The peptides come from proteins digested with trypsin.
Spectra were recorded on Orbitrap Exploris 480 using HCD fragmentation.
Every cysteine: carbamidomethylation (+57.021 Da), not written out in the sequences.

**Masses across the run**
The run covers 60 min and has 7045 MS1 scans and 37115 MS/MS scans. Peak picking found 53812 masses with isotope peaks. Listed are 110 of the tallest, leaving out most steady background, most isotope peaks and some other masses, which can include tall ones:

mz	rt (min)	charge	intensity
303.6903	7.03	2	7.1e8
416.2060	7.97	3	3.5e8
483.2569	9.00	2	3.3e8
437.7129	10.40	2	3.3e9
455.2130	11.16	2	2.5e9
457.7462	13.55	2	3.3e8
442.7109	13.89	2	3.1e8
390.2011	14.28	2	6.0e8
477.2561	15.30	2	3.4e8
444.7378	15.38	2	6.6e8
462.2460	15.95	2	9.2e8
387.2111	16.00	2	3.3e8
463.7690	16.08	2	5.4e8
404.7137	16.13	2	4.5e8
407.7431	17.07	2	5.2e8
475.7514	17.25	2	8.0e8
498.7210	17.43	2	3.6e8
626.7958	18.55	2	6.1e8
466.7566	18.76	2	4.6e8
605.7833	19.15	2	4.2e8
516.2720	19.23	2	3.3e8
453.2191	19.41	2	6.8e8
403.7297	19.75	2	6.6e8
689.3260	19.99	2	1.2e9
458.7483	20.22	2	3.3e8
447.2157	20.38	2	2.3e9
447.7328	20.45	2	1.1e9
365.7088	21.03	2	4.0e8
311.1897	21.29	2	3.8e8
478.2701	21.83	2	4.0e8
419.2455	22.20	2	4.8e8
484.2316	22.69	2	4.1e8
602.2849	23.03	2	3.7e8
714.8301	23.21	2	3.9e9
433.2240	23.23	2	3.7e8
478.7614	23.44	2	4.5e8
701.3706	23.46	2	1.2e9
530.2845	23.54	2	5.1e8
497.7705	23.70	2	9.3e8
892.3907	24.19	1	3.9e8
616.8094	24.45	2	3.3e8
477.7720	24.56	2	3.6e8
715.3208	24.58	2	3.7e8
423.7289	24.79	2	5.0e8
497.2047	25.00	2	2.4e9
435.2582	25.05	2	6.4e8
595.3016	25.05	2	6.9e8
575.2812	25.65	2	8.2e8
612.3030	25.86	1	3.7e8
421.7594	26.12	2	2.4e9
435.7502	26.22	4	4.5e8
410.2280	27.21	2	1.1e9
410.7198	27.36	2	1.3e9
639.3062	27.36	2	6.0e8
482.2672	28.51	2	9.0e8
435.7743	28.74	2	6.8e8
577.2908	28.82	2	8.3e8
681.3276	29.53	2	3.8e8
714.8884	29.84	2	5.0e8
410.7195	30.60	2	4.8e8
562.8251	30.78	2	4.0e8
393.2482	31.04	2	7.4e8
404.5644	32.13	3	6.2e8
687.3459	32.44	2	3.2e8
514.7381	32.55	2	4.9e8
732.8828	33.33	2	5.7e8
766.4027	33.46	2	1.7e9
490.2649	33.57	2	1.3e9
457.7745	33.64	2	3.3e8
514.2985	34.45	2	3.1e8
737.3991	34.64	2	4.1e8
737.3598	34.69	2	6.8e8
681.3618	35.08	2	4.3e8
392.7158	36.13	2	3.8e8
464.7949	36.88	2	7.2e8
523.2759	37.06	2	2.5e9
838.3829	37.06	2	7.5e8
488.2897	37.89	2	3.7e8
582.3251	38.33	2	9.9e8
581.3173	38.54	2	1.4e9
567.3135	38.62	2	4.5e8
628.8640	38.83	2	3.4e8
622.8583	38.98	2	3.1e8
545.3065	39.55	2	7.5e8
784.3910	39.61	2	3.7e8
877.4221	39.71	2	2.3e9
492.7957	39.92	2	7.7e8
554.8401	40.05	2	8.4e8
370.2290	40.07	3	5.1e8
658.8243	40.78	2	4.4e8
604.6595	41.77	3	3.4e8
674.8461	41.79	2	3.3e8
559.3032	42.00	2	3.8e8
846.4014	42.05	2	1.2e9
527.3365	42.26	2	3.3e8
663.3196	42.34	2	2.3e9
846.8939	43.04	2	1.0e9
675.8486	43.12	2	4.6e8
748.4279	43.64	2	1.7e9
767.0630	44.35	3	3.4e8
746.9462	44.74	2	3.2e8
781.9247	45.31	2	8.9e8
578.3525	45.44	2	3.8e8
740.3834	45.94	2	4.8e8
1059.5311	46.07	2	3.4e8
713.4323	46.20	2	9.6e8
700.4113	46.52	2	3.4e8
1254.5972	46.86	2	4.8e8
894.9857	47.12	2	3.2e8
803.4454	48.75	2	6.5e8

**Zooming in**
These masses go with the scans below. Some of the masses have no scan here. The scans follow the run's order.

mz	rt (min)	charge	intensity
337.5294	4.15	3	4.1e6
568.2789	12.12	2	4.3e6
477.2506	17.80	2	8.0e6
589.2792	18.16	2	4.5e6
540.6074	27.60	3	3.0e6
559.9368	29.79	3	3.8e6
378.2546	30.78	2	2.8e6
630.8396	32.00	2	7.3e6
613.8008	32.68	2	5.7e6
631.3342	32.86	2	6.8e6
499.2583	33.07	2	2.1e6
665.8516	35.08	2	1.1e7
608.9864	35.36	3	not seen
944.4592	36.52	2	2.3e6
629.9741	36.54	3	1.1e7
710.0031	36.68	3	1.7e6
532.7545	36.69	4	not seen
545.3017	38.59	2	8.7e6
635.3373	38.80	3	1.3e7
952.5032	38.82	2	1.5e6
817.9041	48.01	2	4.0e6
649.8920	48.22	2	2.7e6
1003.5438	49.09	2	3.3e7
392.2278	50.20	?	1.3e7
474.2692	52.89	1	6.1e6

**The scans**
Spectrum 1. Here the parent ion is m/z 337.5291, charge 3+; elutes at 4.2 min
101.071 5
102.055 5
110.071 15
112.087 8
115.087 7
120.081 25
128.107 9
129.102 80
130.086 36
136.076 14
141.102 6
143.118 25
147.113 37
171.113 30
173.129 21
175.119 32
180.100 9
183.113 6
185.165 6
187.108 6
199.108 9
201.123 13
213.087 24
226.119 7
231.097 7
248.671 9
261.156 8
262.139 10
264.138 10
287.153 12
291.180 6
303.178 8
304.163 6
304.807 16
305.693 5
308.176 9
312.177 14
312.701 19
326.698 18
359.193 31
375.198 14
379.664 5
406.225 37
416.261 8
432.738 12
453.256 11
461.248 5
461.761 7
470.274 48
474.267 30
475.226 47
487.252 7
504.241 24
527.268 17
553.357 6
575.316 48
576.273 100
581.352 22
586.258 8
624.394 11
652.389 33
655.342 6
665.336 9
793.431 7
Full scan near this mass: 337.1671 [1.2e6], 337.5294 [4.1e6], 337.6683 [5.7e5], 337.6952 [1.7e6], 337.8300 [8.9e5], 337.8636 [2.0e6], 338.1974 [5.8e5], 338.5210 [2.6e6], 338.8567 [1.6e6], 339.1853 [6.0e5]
Annotated peaks:
147.113 → y1 +K
262.139 → y2 +D
359.193 → y3 +P
180.100 → y3^2
487.252 → y5 +GA
655.342 → y7 +PA
406.225 → y8^2 +R
470.274 → y9^2 +K
581.352 → b6
291.180 → b6^2
652.389 → b7 +A
326.698 → b7^2
432.738 → b9^2 +PD
129.102 → y1-18
130.086 → y1-17
793.431 → y8-18
461.761 → y9-17^2
183.113 → b2-17
553.357 → a6
624.394 → a7
226.119 → internal PAG
112.087 → Imm-R-17
Call: AKRPAGAPDK [0.99]

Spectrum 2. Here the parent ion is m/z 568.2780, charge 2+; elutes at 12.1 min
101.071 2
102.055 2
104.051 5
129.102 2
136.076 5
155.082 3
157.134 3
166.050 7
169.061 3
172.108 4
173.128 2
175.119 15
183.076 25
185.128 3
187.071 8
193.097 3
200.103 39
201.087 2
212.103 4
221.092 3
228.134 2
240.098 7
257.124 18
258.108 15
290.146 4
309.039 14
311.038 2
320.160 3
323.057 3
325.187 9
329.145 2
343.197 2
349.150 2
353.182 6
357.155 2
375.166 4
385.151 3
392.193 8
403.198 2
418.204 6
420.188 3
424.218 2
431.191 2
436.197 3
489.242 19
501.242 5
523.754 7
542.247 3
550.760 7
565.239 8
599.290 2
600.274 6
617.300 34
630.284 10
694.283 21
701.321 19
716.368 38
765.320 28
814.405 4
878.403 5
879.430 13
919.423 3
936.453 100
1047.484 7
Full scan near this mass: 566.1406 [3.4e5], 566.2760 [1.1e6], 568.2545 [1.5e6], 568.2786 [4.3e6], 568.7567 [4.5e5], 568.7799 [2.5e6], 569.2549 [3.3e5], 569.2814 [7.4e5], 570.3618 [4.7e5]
Annotated peaks:
175.119 → y1 +R
290.146 → y2 +D
418.204 → y3 +Q
489.242 → y4 +A
617.300 → y5 +Q
716.368 → y6 +V
879.430 → y7 +Y
936.453 → y8 +G
200.103 → b2 +AQ
257.124 → b3 +G
420.188 → b4 +Y
599.290 → y5-18
600.274 → y5-17
919.423 → y8-17
1047.484 → y9-17
523.754 → y9-18^2
183.076 → b2-17
240.098 → b3-17
501.242 → b5-18
630.284 → b6-17
701.321 → b7-17
172.108 → a2
392.193 → a4
193.097 → internal GY-28
221.092 → internal GY
228.134 → internal VQ
320.160 → internal GYV
349.150 → internal QGY
101.071 → Imm-Q
136.076 → Imm-Y
Call: AQGYVQAQDR [0.99]

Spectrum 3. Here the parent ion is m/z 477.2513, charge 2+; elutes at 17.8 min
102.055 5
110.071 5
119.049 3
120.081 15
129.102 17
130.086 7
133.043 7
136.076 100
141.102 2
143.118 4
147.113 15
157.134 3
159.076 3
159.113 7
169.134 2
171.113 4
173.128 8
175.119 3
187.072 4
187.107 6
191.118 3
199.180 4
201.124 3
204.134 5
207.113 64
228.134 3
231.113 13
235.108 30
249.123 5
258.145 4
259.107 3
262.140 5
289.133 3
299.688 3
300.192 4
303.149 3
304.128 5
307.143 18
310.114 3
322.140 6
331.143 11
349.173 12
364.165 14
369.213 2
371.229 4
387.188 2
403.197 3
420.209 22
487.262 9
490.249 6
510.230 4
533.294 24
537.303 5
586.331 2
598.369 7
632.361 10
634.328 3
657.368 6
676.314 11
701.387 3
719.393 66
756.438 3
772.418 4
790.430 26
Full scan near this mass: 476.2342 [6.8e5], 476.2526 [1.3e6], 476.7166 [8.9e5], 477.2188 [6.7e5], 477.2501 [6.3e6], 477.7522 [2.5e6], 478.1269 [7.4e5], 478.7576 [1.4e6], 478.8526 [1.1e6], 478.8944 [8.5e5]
Annotated peaks:
147.113 → y1 +K
262.140 → y2 +D
349.173 → y3 +S
420.209 → y4 +A
533.294 → y5 +I
632.361 → y6 +V
719.393 → y7 +S
790.430 → y8 +A
235.108 → b2 +YA
322.140 → b3 +S
129.102 → y1-18
130.086 → y1-17
258.145 → y5-18^2
701.387 → y7-18
772.418 → y8-18
304.128 → b3-18
403.197 → b4-18
207.113 → a2
159.076 → internal AS
159.113 → internal SV-28
187.107 → internal SV
300.192 → internal SVI
371.229 → internal ASVI
387.188 → internal IASD
136.076 → Imm-Y
Call: YASVIASDK [0.99]

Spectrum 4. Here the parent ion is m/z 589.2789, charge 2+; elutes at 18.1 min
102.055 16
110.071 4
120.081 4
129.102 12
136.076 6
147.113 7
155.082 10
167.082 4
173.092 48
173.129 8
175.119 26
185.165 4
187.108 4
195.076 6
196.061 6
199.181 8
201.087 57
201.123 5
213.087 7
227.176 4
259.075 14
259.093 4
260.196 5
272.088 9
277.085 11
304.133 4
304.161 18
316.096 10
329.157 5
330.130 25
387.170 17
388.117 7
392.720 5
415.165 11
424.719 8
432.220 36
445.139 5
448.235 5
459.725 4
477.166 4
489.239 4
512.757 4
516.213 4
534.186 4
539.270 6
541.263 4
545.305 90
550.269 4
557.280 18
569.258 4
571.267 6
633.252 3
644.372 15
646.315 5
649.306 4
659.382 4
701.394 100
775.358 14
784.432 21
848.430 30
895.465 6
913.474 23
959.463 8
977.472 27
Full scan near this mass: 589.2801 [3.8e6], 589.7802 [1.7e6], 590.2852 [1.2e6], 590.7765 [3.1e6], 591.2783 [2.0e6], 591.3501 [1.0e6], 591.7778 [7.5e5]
Annotated peaks:
175.119 → y1 +R
304.161 → y2 +E
432.220 → y3 +Q
545.305 → y4 +L
644.372 → y5 +V
701.394 → y6 +G
848.430 → y7 +M[Oxidation]
424.719 → y7^2
977.472 → y8 +E
489.239 → y8^2
201.087 → b2 +AE
330.130 → b3 +E
477.166 → b4 +M[Oxidation]
534.186 → b5 +G
633.252 → b6 +V
784.432 → y7-64
392.720 → y7-64^2
913.474 → y8-64
959.463 → y8-18
569.258 → b6-64
173.092 → a2
557.280 → parent-64^2
259.075 → internal EM[Oxidation]-18
259.093 → internal EE
277.085 → internal EM[Oxidation]
304.133 → internal M[Oxidation]GV
102.055 → Imm-E
Call: AEEM[Oxidation]GVLQER [0.99]

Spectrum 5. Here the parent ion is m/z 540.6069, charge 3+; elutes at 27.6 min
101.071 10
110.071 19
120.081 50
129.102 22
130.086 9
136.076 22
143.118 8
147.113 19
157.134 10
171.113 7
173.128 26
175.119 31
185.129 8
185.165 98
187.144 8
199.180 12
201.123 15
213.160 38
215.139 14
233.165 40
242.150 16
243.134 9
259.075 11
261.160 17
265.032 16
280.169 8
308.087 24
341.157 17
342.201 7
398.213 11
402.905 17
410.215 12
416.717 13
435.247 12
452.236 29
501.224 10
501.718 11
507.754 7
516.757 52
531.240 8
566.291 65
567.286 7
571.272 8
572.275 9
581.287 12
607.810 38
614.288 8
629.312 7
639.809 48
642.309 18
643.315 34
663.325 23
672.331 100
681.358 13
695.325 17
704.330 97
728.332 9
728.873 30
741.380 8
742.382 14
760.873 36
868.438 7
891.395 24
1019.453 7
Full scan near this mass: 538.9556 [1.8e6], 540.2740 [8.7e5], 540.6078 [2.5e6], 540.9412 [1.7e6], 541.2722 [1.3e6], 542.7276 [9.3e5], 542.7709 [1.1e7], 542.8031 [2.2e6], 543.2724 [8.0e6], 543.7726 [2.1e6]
Annotated peaks:
175.119 → y1 +R
280.169 → y4^2 +LRD
416.717 → y7^2 +GSE
452.236 → y8^2 +A
516.757 → y9^2 +E
566.291 → y10^2 +V
639.809 → y11^2 +M[Oxidation]
704.330 → y12^2 +E
760.873 → y13^2 +L
213.160 → b2 +VL
342.201 → b3 +E
507.754 → y9-18^2
607.810 → y11-64^2
672.331 → y12-64^2
695.325 → y12-18^2
728.873 → y13-64^2
868.438 → b9-64
185.165 → a2
Call: VLEM[Oxidation]VEAGSELRDR [0.99]

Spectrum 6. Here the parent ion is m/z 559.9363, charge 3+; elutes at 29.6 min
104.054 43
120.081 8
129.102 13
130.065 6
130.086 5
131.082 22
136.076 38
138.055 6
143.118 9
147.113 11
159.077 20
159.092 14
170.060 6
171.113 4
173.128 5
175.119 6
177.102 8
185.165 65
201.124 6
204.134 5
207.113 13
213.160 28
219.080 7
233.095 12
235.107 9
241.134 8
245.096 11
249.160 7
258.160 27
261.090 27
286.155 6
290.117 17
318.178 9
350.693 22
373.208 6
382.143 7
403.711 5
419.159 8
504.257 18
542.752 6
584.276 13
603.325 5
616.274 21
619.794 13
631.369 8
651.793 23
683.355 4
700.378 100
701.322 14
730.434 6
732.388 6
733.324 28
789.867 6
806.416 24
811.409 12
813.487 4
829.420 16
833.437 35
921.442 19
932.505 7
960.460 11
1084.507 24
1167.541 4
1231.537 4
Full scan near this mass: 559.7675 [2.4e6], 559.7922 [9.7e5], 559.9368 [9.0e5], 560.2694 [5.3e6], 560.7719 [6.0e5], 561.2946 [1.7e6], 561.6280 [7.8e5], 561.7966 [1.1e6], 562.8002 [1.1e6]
Annotated peaks:
147.113 → y1 +K
373.208 → y3 +PE
806.416 → y7
403.711 → y7^2
921.442 → y8 +D
1084.507 → y9 +Y
542.752 → y9^2
1231.537 → y10 +M[Oxidation]
616.274 → y10^2
651.793 → y11^2 +A
733.324 → y12^2 +Y
789.867 → y13^2 +L
213.160 → b2 +VL
129.102 → y1-18
130.086 → y1-17
1167.541 → y10-64
584.276 → y10-64^2
619.794 → y11-64^2
701.322 → y12-64^2
185.165 → a2
382.143 → internal YAM[Oxidation]
104.054 → Imm-M
136.076 → Imm-Y
Call: VLYAM[Oxidation]YDGGYRPEK [0.99]
Likely interfering peptide: SAMEPVWNGK [z=2] - b2 159.077, y2 204.134, b3 290.117, y3 318.178, b4 419.159, y4 504.257, y5 603.325, y6 700.378, y7 829.420, y8 960.460

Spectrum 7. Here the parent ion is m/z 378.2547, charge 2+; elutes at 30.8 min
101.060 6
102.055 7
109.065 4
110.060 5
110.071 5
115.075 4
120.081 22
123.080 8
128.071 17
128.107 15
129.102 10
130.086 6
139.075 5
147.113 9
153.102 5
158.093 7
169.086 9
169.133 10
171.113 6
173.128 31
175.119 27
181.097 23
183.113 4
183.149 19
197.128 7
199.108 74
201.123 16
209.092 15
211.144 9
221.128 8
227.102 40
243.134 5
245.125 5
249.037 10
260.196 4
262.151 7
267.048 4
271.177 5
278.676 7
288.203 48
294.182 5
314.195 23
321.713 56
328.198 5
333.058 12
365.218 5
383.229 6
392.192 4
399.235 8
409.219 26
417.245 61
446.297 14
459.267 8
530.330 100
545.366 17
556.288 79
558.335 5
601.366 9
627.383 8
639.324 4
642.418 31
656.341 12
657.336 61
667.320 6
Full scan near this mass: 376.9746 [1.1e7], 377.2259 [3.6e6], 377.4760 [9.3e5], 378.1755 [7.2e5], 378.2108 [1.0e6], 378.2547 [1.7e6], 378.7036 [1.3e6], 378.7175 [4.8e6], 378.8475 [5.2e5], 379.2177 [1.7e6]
Annotated peaks:
147.113 → y1 +K
260.196 → y2 +L
446.297 → y4 +SV
545.366 → y5 +V
642.418 → y6 +P
321.713 → y6^2
211.144 → b2 +LP
129.102 → y1-18
130.086 → y1-17
183.149 → a2
Call: LPVSVLK [0.90]

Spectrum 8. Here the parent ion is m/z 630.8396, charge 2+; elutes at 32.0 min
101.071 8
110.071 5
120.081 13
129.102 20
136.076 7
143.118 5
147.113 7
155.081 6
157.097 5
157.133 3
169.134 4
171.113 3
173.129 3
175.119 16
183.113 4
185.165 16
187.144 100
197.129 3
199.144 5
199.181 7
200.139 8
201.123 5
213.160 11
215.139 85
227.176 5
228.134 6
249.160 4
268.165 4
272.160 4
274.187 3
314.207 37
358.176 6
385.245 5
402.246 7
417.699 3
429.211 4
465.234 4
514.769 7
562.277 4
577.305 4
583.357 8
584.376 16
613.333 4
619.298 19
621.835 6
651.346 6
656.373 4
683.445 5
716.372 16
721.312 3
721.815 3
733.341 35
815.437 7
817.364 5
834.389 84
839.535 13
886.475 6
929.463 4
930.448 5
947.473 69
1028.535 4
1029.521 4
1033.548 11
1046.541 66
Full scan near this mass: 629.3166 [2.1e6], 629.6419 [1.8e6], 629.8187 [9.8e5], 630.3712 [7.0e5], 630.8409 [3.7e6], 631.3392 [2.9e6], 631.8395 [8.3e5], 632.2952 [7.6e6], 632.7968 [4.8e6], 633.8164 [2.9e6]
Annotated peaks:
175.119 → y1 +R
402.246 → y4 +GGL
562.277 → y5 +C
619.298 → y6 +G
733.341 → y7 +N
834.389 → y8 +T
417.699 → y8^2
947.473 → y9 +L
1046.541 → y10 +V
215.139 → b2 +TI
314.207 → b3 +V
817.364 → y8-17
929.463 → y9-18
930.448 → y9-17
465.234 → y9-18^2
1028.535 → y10-18
1029.521 → y10-17
514.769 → y10-18^2
197.129 → b2-18
187.144 → a2
621.835 → parent-18^2
143.118 → internal GL-28
171.113 → internal GL
185.165 → internal IV-28
213.160 → internal IV
228.134 → internal GGL
Call: TIVLTNGCGGLR [0.99]

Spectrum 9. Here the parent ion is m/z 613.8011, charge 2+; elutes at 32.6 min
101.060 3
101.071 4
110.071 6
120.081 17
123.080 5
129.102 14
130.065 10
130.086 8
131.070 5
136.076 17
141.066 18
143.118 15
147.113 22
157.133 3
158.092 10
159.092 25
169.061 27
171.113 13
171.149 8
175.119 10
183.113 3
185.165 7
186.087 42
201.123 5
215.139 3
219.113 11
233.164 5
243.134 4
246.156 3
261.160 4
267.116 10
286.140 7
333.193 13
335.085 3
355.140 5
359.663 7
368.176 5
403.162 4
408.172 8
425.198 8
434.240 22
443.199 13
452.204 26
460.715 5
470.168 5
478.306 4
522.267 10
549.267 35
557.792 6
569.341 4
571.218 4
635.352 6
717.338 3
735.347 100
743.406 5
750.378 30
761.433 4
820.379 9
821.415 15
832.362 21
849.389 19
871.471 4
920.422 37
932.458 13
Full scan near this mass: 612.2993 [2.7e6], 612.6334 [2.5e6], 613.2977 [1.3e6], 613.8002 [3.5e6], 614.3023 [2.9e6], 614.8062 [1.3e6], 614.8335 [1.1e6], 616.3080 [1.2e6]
Annotated peaks: -
Call: none found

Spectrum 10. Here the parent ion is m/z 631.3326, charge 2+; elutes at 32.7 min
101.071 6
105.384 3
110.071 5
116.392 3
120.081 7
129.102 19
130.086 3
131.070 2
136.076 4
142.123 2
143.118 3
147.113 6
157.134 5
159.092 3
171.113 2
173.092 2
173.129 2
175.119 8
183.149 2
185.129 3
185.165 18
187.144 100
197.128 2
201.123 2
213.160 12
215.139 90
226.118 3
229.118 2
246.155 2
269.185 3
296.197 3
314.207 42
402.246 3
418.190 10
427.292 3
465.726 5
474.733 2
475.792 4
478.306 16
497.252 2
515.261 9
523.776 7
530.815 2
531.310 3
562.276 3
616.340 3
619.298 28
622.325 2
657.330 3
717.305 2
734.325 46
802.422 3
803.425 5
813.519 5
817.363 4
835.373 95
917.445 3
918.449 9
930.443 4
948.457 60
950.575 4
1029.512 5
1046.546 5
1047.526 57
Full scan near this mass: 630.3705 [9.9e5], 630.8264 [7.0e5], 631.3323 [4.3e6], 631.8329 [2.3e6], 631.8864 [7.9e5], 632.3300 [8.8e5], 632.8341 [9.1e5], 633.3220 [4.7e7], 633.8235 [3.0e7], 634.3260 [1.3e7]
Against scan 8, this peptide measures about 0.99 Da heavier. Shared peaks include scan 8's b2, b3, y1, y4, y5 and y6. Shifted by that mass, divided by the ion's charge: scan 8's y7 to 734.325, y8 to 835.373, y8^2 to 418.190, y9 to 948.457, y10 to 1047.526.
Annotated peaks:
175.119 → y1 +R
402.246 → y4 +GGL
562.276 → y5 +C
619.298 → y6 +G
734.325 → y7 +N[Deamidated]
835.373 → y8 +T
418.190 → y8^2
948.457 → y9 +L
474.733 → y9^2
1047.526 → y10 +V
215.139 → b2 +TI
314.207 → b3 +V
427.292 → b4 +L
917.445 → b9
717.305 → y7-17
817.363 → y8-18
930.443 → y9-18
465.726 → y9-18^2
1029.512 → y10-18
515.261 → y10-18^2
197.128 → b2-18
296.197 → b3-18
187.144 → a2
622.325 → parent-18^2
143.118 → internal GL-28
171.113 → internal GL
185.165 → internal IV-28
213.160 → internal IV
Call: TIVLTN[Deamidated]GCGGLR [0.99]

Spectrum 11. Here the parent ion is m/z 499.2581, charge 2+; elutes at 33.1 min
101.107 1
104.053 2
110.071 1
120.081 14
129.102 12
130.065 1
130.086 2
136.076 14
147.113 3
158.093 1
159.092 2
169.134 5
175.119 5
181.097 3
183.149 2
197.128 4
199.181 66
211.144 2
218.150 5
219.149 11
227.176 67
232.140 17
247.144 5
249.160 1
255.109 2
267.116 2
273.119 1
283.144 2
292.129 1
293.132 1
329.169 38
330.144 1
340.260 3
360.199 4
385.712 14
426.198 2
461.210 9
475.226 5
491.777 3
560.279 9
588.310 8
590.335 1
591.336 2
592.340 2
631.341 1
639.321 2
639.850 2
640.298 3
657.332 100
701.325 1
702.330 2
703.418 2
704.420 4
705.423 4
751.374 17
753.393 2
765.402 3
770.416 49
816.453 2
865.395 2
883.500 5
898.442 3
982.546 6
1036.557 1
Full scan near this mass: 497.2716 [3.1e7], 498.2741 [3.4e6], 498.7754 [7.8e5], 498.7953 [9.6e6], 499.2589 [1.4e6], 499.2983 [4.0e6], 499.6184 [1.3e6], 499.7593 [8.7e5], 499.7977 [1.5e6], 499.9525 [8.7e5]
Annotated peaks:
175.119 → y1 +R
360.199 → y3 +AN
475.226 → y4 +D
588.310 → y5 +L
751.374 → y6 +Y
898.442 → y7 +F
247.144 → b2 +VF
158.093 → y1-17
219.149 → a2
120.081 → Imm-F
136.076 → Imm-Y
Call: VFYLDANR [0.99]
Likely interfering peptide: IILPVNDGR [z=2] - b2 227.176, y2 232.140, b3 340.260, y4 461.210, y5 560.279, y6 657.332, y7 770.416, y8 883.500

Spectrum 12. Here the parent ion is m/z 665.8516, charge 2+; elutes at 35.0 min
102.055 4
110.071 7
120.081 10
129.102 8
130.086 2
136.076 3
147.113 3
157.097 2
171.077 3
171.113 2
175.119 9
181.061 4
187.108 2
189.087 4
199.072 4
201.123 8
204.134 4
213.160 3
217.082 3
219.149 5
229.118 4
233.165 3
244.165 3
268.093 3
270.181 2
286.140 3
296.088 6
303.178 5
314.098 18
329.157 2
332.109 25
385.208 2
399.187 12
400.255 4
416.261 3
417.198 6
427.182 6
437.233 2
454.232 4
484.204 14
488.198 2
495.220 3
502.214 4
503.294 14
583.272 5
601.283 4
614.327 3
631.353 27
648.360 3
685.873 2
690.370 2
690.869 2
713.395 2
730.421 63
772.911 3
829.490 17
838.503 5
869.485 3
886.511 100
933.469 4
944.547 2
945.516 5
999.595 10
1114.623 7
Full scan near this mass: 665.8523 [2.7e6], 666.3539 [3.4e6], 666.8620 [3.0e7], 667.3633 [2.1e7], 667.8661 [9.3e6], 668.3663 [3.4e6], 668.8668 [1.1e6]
Annotated peaks:
175.119 → y1 +R
303.178 → y2 +Q
416.261 → y3 +L
503.294 → y4 +S
631.353 → y5 +Q
730.421 → y6 +V
829.490 → y7 +V
886.511 → y8 +G
999.595 → y9 +I
1114.623 → y10 +D
217.082 → b2 +ES
332.109 → b3 +D
502.214 → b5 +IG
601.283 → b6 +V
614.327 → y5-17
713.395 → y6-17
869.485 → y8-17
199.072 → b2-18
314.098 → b3-18
427.182 → b4-18
484.204 → b5-18
583.272 → b6-18
102.055 → a1
189.087 → a2
129.102 → internal GV-28
157.097 → internal GV
171.113 → internal IG
201.123 → internal SL
229.118 → internal DI
270.181 → internal IGV
286.140 → internal DIG
385.208 → internal DIGV
Call: ESDIGVVQSLQR [0.99]

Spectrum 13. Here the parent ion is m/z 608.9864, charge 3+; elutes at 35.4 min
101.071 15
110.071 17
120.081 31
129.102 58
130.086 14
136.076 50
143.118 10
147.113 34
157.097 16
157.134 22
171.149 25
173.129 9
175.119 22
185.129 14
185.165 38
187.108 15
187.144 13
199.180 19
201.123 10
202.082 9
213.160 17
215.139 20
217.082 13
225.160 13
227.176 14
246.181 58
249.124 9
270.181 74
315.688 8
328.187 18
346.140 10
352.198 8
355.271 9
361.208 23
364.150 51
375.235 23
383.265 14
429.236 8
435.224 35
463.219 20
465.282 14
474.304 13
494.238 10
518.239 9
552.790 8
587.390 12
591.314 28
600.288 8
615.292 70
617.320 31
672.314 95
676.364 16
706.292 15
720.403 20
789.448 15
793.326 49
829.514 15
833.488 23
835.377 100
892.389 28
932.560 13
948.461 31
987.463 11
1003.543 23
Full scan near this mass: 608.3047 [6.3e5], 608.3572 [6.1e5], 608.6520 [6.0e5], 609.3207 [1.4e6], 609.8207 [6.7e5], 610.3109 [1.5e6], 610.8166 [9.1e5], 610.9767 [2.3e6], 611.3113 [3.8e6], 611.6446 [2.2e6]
Annotated peaks:
175.119 → y1 +R
706.292 → y5
793.326 → y6 +S
892.389 → y7 +V
215.139 → b2 +LT
352.198 → b3 +H
465.282 → b4 +L
720.403 → b7 +PTG
833.488 → b8 +I
932.560 → b9 +V
187.144 → a2
101.071 → Imm-Q
110.071 → Imm-H
Call: LTHLPTGIVVSCQNER as its M+1 isotope [0.99]

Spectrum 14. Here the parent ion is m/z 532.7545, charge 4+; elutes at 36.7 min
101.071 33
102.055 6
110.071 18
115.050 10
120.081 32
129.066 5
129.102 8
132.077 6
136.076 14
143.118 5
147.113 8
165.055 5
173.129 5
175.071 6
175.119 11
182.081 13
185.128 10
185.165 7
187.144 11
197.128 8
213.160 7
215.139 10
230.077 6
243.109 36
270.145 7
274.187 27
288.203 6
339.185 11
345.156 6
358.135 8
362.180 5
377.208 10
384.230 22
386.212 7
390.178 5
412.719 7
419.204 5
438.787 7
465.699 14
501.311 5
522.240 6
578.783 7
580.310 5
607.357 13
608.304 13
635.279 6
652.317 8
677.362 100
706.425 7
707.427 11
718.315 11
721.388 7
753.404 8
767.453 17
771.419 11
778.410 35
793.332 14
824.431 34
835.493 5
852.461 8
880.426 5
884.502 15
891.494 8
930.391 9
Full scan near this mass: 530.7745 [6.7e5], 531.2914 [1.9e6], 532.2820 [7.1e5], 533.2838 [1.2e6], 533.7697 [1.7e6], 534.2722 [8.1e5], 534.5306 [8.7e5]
Annotated peaks:
175.119 → y1 +R
274.187 → y2 +V
793.332 → y7
930.391 → y8 +H
465.699 → y8^2
522.240 → y9^2 +L
578.783 → y10^2 +L
652.317 → y11^2 +F
419.204 → b4-18
635.279 → b6-18
102.055 → a1
215.139 → a2
110.071 → Imm-H
120.081 → Imm-F
Call: ELGHSETAFLLHSDDSDVR [0.90]

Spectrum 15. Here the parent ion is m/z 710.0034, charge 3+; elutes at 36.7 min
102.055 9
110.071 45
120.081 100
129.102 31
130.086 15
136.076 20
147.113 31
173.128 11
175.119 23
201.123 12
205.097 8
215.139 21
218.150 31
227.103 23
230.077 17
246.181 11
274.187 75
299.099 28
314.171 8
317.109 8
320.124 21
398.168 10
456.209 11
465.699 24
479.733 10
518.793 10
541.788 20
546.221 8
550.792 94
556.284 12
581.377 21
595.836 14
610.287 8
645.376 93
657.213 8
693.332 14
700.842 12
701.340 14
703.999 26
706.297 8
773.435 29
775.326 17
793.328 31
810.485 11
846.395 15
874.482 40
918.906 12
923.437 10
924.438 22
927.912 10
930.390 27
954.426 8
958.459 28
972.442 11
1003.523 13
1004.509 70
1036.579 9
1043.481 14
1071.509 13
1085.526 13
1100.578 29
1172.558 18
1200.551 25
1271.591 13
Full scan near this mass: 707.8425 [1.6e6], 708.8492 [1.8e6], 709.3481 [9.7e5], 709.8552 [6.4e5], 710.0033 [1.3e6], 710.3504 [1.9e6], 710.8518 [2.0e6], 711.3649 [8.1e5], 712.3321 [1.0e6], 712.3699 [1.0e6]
The same neutral mass as scan 14, at another charge and at about the same time. Shared peaks include scan 14's y1, y2, y7, y8 and y8^2.
Annotated peaks:
175.119 → y1 +R
274.187 → y2 +V
706.297 → y6
793.328 → y7 +S
930.390 → y8 +H
465.699 → y8^2
1043.481 → y9 +L
846.395 → y15^2
610.287 → y16^3 +H
972.442 → b9
1085.526 → b10 +L
927.912 → b17^2
775.326 → y7-18
954.426 → b9-18
918.906 → b17-18^2
102.055 → a1
215.139 → a2
703.999 → parent-18^3
110.071 → Imm-H
120.081 → Imm-F
Call: ELGHSETAFLLHSDDSDVR [0.90]

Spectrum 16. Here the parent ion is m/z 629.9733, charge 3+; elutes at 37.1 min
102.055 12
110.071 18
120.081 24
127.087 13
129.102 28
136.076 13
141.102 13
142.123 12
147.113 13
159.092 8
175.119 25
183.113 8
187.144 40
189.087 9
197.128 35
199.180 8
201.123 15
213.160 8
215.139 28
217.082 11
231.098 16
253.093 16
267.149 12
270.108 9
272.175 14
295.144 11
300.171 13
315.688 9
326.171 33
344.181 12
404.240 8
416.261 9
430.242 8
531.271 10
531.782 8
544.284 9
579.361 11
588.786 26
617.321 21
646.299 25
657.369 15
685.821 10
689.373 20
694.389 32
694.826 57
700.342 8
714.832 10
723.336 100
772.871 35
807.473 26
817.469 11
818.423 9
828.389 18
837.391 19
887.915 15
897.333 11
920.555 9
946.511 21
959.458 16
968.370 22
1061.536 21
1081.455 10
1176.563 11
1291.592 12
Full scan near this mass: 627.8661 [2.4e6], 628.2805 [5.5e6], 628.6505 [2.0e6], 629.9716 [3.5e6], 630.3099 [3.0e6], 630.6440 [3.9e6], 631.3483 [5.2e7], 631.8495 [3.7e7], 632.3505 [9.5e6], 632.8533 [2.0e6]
Annotated peaks:
147.113 → y1 +K
579.361 → y4 +IYR
694.389 → y5 +D
807.473 → y6 +L
404.240 → y6^2
920.555 → y7 +L
818.423 → y14^2
253.093 → b2 +DH
897.333 → b8
968.370 → b9 +A
1081.455 → b10 +L
129.102 → y1-18
110.071 → Imm-H
136.076 → Imm-Y
Call: DHTQGQDDALLDIYRK [0.90]

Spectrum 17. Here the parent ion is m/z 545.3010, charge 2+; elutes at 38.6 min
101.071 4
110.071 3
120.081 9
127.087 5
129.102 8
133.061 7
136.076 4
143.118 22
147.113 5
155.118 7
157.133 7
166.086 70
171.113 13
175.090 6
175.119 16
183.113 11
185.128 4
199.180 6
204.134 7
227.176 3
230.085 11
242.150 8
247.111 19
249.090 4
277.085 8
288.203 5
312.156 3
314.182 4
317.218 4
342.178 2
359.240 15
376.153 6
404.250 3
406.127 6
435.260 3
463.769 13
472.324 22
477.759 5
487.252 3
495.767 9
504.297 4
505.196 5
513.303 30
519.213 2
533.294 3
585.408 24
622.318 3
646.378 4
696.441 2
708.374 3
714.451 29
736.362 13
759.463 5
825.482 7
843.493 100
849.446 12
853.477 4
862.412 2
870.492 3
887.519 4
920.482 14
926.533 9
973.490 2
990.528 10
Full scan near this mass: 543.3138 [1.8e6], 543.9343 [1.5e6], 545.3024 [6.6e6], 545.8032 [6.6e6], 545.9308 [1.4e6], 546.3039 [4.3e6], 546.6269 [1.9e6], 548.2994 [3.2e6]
Annotated peaks:
175.119 → y1 +R
288.203 → y2 +L
359.240 → y3 +A
472.324 → y4 +L
585.408 → y5 +I
714.451 → y6 +E
843.493 → y7 +E
990.528 → y8 +M[Oxidation]
495.767 → y8^2
247.111 → b2 +VM[Oxidation]
376.153 → b3 +E
505.196 → b4 +E
696.441 → y6-18
825.482 → y7-18
926.533 → y8-64
463.769 → y8-64^2
487.252 → y8-17^2
183.113 → b2-64
312.156 → b3-64
513.303 → parent-64^2
157.133 → internal LA-28
185.128 → internal LA
199.180 → internal IL-28
227.176 → internal IL
249.090 → internal M[Oxidation]E-28
277.085 → internal M[Oxidation]E
406.127 → internal M[Oxidation]EE
519.213 → internal M[Oxidation]EEI
Call: VM[Oxidation]EEILALR [0.99]

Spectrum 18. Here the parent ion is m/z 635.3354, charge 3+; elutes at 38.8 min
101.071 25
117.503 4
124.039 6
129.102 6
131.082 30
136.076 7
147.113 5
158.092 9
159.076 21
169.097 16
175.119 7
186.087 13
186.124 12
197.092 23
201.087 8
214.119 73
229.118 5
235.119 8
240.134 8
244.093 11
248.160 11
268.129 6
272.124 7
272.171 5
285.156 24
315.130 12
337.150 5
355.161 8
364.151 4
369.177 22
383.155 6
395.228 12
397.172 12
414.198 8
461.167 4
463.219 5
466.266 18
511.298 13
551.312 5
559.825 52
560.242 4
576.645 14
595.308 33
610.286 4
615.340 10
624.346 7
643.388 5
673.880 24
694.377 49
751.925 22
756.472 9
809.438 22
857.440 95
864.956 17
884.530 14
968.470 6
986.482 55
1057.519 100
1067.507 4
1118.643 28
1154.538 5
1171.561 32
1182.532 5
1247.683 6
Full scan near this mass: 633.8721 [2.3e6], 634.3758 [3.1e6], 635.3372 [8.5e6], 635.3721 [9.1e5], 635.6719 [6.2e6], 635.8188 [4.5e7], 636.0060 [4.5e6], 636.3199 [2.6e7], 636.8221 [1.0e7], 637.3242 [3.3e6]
Annotated peaks:
175.119 → y1 +R
643.388 → y5
756.472 → y6 +L
884.530 → y7 +Q
511.298 → y8^2 +H
1118.643 → y9 +P
559.825 → y9^2
1247.683 → y10 +E
624.346 → y10^2
673.880 → y11^2 +V
751.925 → y13^2 +GV
809.438 → y14^2 +D
159.076 → b2 +SA
158.092 → y1-17
551.312 → y9-17^2
615.340 → y10-18^2
864.956 → y15-17^2
131.082 → a2
272.124 → internal DGV
315.130 → internal AQD
101.071 → Imm-Q
Call: SAQDGVVEPHQLQQLVR [0.99]
Likely interfering peptide: VNAEYVEAFTK [z=2] - y1 147.113, b2 214.119, y2 248.160, b3 285.156, y3 395.228, b4 414.198, y4 466.266, y5 595.308, y6 694.377, y7 857.440, y8 986.482, y9 1057.519, y10 1171.561

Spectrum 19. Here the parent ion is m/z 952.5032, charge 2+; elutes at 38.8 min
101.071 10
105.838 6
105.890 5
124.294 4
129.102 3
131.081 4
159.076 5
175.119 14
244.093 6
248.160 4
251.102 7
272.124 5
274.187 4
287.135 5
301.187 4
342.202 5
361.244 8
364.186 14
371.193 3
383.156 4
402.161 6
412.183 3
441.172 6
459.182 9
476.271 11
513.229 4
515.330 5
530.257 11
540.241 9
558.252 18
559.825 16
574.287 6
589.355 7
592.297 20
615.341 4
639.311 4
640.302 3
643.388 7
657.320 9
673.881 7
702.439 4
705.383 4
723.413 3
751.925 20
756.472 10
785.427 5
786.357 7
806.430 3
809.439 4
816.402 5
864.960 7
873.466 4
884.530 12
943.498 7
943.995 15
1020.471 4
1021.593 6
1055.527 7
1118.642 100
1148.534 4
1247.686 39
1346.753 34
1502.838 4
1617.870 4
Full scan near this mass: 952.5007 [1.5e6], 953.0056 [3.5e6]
Same neutral mass as scan 18, at another charge and at about the same time. The peaks in common include scan 18's y6, y7, y9, y9^2, y10, y11^2, y13^2 and y14^2.
Annotated peaks:
175.119 → y1 +R
274.187 → y2 +V
515.330 → y4 +QL
643.388 → y5 +Q
756.472 → y6 +L
884.530 → y7 +Q
1021.593 → y8 +H
1118.642 → y9 +P
559.825 → y9^2
1247.686 → y10 +E
1346.753 → y11 +V
673.881 → y11^2
723.413 → y12^2 +V
1502.838 → y13 +G
751.925 → y13^2
1617.870 → y14 +D
809.439 → y14^2
873.466 → y15^2 +Q
159.076 → b2 +SA
287.135 → b3 +Q
402.161 → b4 +D
459.182 → b5 +G
558.252 → b6 +V
657.320 → b7 +V
786.357 → b8 +E
1020.471 → b10 +PH
1148.534 → b11 +Q
615.341 → y10-18^2
864.960 → y15-17^2
441.172 → b5-18
540.241 → b6-18
639.311 → b7-18
131.081 → a2
530.257 → a6
943.498 → parent-18^2
943.995 → parent-17^2
244.093 → internal QD
272.124 → internal DGV
371.193 → internal DGVV
101.071 → Imm-Q
Call: SAQDGVVEPHQLQQLVR [0.99]

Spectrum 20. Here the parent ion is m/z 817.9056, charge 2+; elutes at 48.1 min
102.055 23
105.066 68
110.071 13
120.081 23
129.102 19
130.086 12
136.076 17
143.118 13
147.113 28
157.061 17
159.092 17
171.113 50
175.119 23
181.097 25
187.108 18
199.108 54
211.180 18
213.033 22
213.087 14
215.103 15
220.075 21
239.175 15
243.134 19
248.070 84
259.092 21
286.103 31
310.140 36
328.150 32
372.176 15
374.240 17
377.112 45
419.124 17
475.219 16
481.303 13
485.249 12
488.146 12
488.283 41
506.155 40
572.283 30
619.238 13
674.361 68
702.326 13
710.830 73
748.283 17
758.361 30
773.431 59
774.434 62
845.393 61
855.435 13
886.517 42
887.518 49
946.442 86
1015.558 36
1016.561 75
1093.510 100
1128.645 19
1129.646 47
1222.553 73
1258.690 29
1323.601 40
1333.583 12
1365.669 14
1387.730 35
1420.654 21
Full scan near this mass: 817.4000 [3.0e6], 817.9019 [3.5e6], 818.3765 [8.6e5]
Annotated peaks:
147.113 → y1 +K
374.240 → y3 +NI
488.283 → y4 +N
674.361 → y5 +W
773.431 → y6 +V
886.517 → y7 +I
1015.558 → y8 +E
1128.645 → y9 +L
248.070 → b2 +SC
377.112 → b3 +E
506.155 → b4 +E
619.238 → b5 +L
748.283 → b6 +E
129.102 → y1-18
130.086 → y1-17
488.146 → b4-18
220.075 → a2
372.176 → internal EEL
419.124 → internal CEE
102.055 → Imm-E
159.092 → Imm-W
774.434 → y6 M+1
887.518 → y7 M+1
1016.561 → y8 M+1
1129.646 → y9 M+1
Call: SCEELEIVWNNIK as its M+1 isotope [0.90]

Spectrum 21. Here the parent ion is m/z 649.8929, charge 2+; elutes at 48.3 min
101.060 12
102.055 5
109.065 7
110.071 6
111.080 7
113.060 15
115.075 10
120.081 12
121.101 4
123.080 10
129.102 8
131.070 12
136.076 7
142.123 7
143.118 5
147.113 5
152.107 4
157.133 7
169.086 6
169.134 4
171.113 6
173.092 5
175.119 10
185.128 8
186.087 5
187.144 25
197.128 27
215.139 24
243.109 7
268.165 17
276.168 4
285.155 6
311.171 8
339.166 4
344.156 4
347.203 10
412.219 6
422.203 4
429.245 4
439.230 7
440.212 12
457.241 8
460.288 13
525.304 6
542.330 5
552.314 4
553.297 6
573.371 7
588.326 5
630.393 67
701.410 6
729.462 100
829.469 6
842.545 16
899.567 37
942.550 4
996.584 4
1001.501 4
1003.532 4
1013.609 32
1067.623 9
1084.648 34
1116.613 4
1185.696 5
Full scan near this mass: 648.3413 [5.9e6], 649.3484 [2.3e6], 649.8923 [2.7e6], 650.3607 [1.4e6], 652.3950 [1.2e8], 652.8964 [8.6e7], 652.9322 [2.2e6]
Annotated peaks:
175.119 → y1 +R
276.168 → y2 +T
347.203 → y3 +A
460.288 → y4 +L
573.371 → y5 +L
630.393 → y6 +G
729.462 → y7 +V
842.545 → y8 +I
899.567 → y9 +G
1013.609 → y10 +N
1084.648 → y11 +A
1185.696 → y12 +T
215.139 → b2 +LT
457.241 → b5 +ANG
996.584 → y10-17
1067.623 → y11-17
197.128 → b2-18
268.165 → b3-18
439.230 → b5-18
440.212 → b5-17
552.314 → b6-18
553.297 → b6-17
187.144 → a2
429.245 → a5
143.118 → internal GI-28
157.133 → internal LA-28
171.113 → internal GI
173.092 → internal TA
185.128 → internal LA
186.087 → internal AN
243.109 → internal ANG
285.155 → internal NGI
344.156 → internal TANG
Call: LTANGIVGLLATR [0.99]

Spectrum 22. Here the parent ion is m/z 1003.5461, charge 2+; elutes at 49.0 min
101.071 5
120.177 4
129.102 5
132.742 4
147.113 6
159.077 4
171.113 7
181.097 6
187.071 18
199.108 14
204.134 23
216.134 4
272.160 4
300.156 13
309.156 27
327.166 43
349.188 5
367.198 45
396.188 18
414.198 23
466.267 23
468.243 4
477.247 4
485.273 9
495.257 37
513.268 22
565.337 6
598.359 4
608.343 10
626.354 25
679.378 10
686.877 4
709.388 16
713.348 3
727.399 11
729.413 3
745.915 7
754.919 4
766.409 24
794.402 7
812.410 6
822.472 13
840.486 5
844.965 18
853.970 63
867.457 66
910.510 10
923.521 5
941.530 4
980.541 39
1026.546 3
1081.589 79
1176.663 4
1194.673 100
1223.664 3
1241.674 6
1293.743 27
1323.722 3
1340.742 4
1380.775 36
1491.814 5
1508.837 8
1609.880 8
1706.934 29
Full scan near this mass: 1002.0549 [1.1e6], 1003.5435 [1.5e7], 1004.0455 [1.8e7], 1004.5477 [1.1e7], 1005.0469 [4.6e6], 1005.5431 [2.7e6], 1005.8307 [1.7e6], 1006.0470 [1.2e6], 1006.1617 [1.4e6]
Annotated peaks:
147.113 → y1 +K
204.134 → y2 +G
367.198 → y3 +Y
466.267 → y4 +V
565.337 → y5 +V
679.378 → y6 +N
766.409 → y7 +S
867.457 → y8 +T
980.541 → y9 +I
1081.589 → y10 +T
1194.673 → y11 +L
1293.743 → y12 +V
1380.775 → y13 +S
1508.837 → y14 +Q
754.919 → y14^2
1609.880 → y15 +T
1706.934 → y16 +P
853.970 → y16^2
910.510 → y17^2 +I
187.071 → b2 +DA
300.156 → b3 +I
713.348 → b7
812.410 → b8 +V
1026.546 → b10 +LT
129.102 → y1-18
349.188 → y3-18
1176.663 → y11-18
1491.814 → y14-17
745.915 → y14-18^2
844.965 → y16-18^2
794.402 → b8-18
159.077 → a2
272.160 → a3
171.113 → internal PT-28
181.097 → internal PT-18
199.108 → internal PT
309.156 → internal PTQ-18
327.166 → internal PTQ
414.198 → internal PTQS
513.268 → internal PTQSV
626.354 → internal PTQSVL
101.071 → Imm-Q
Call: DAIPTQSVLTITSNVVYGK [0.99]

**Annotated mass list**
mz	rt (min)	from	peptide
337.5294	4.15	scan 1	AKRPAGAPDK
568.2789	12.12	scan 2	AQGYVQAQDR
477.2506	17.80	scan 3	YASVIASDK
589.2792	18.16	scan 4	AEEM[Oxidation]GVLQER
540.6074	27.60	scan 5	VLEM[Oxidation]VEAGSELRDR
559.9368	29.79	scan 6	VLYAM[Oxidation]YDGGYRPEK
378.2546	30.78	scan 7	LPVSVLK
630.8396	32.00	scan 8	TIVLTNGCGGLR
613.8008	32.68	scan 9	unknown
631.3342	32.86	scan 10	TIVLTN[Deamidated]GCGGLR
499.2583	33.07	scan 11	VFYLDANR
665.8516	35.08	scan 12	ESDIGVVQSLQR
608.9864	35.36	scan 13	LTHLPTGIVVSCQNER as its M+1 isotope
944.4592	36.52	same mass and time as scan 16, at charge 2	DHTQGQDDALLDIYRK
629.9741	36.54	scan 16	DHTQGQDDALLDIYRK
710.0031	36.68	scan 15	ELGHSETAFLLHSDDSDVR
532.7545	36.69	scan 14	ELGHSETAFLLHSDDSDVR
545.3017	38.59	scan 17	VM[Oxidation]EEILALR
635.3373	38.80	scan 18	SAQDGVVEPHQLQQLVR
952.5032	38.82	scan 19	SAQDGVVEPHQLQQLVR
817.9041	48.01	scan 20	SCEELEIVWNNIK as its M+1 isotope
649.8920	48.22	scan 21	LTANGIVGLLATR
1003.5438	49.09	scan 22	DAIPTQSVLTITSNVVYGK
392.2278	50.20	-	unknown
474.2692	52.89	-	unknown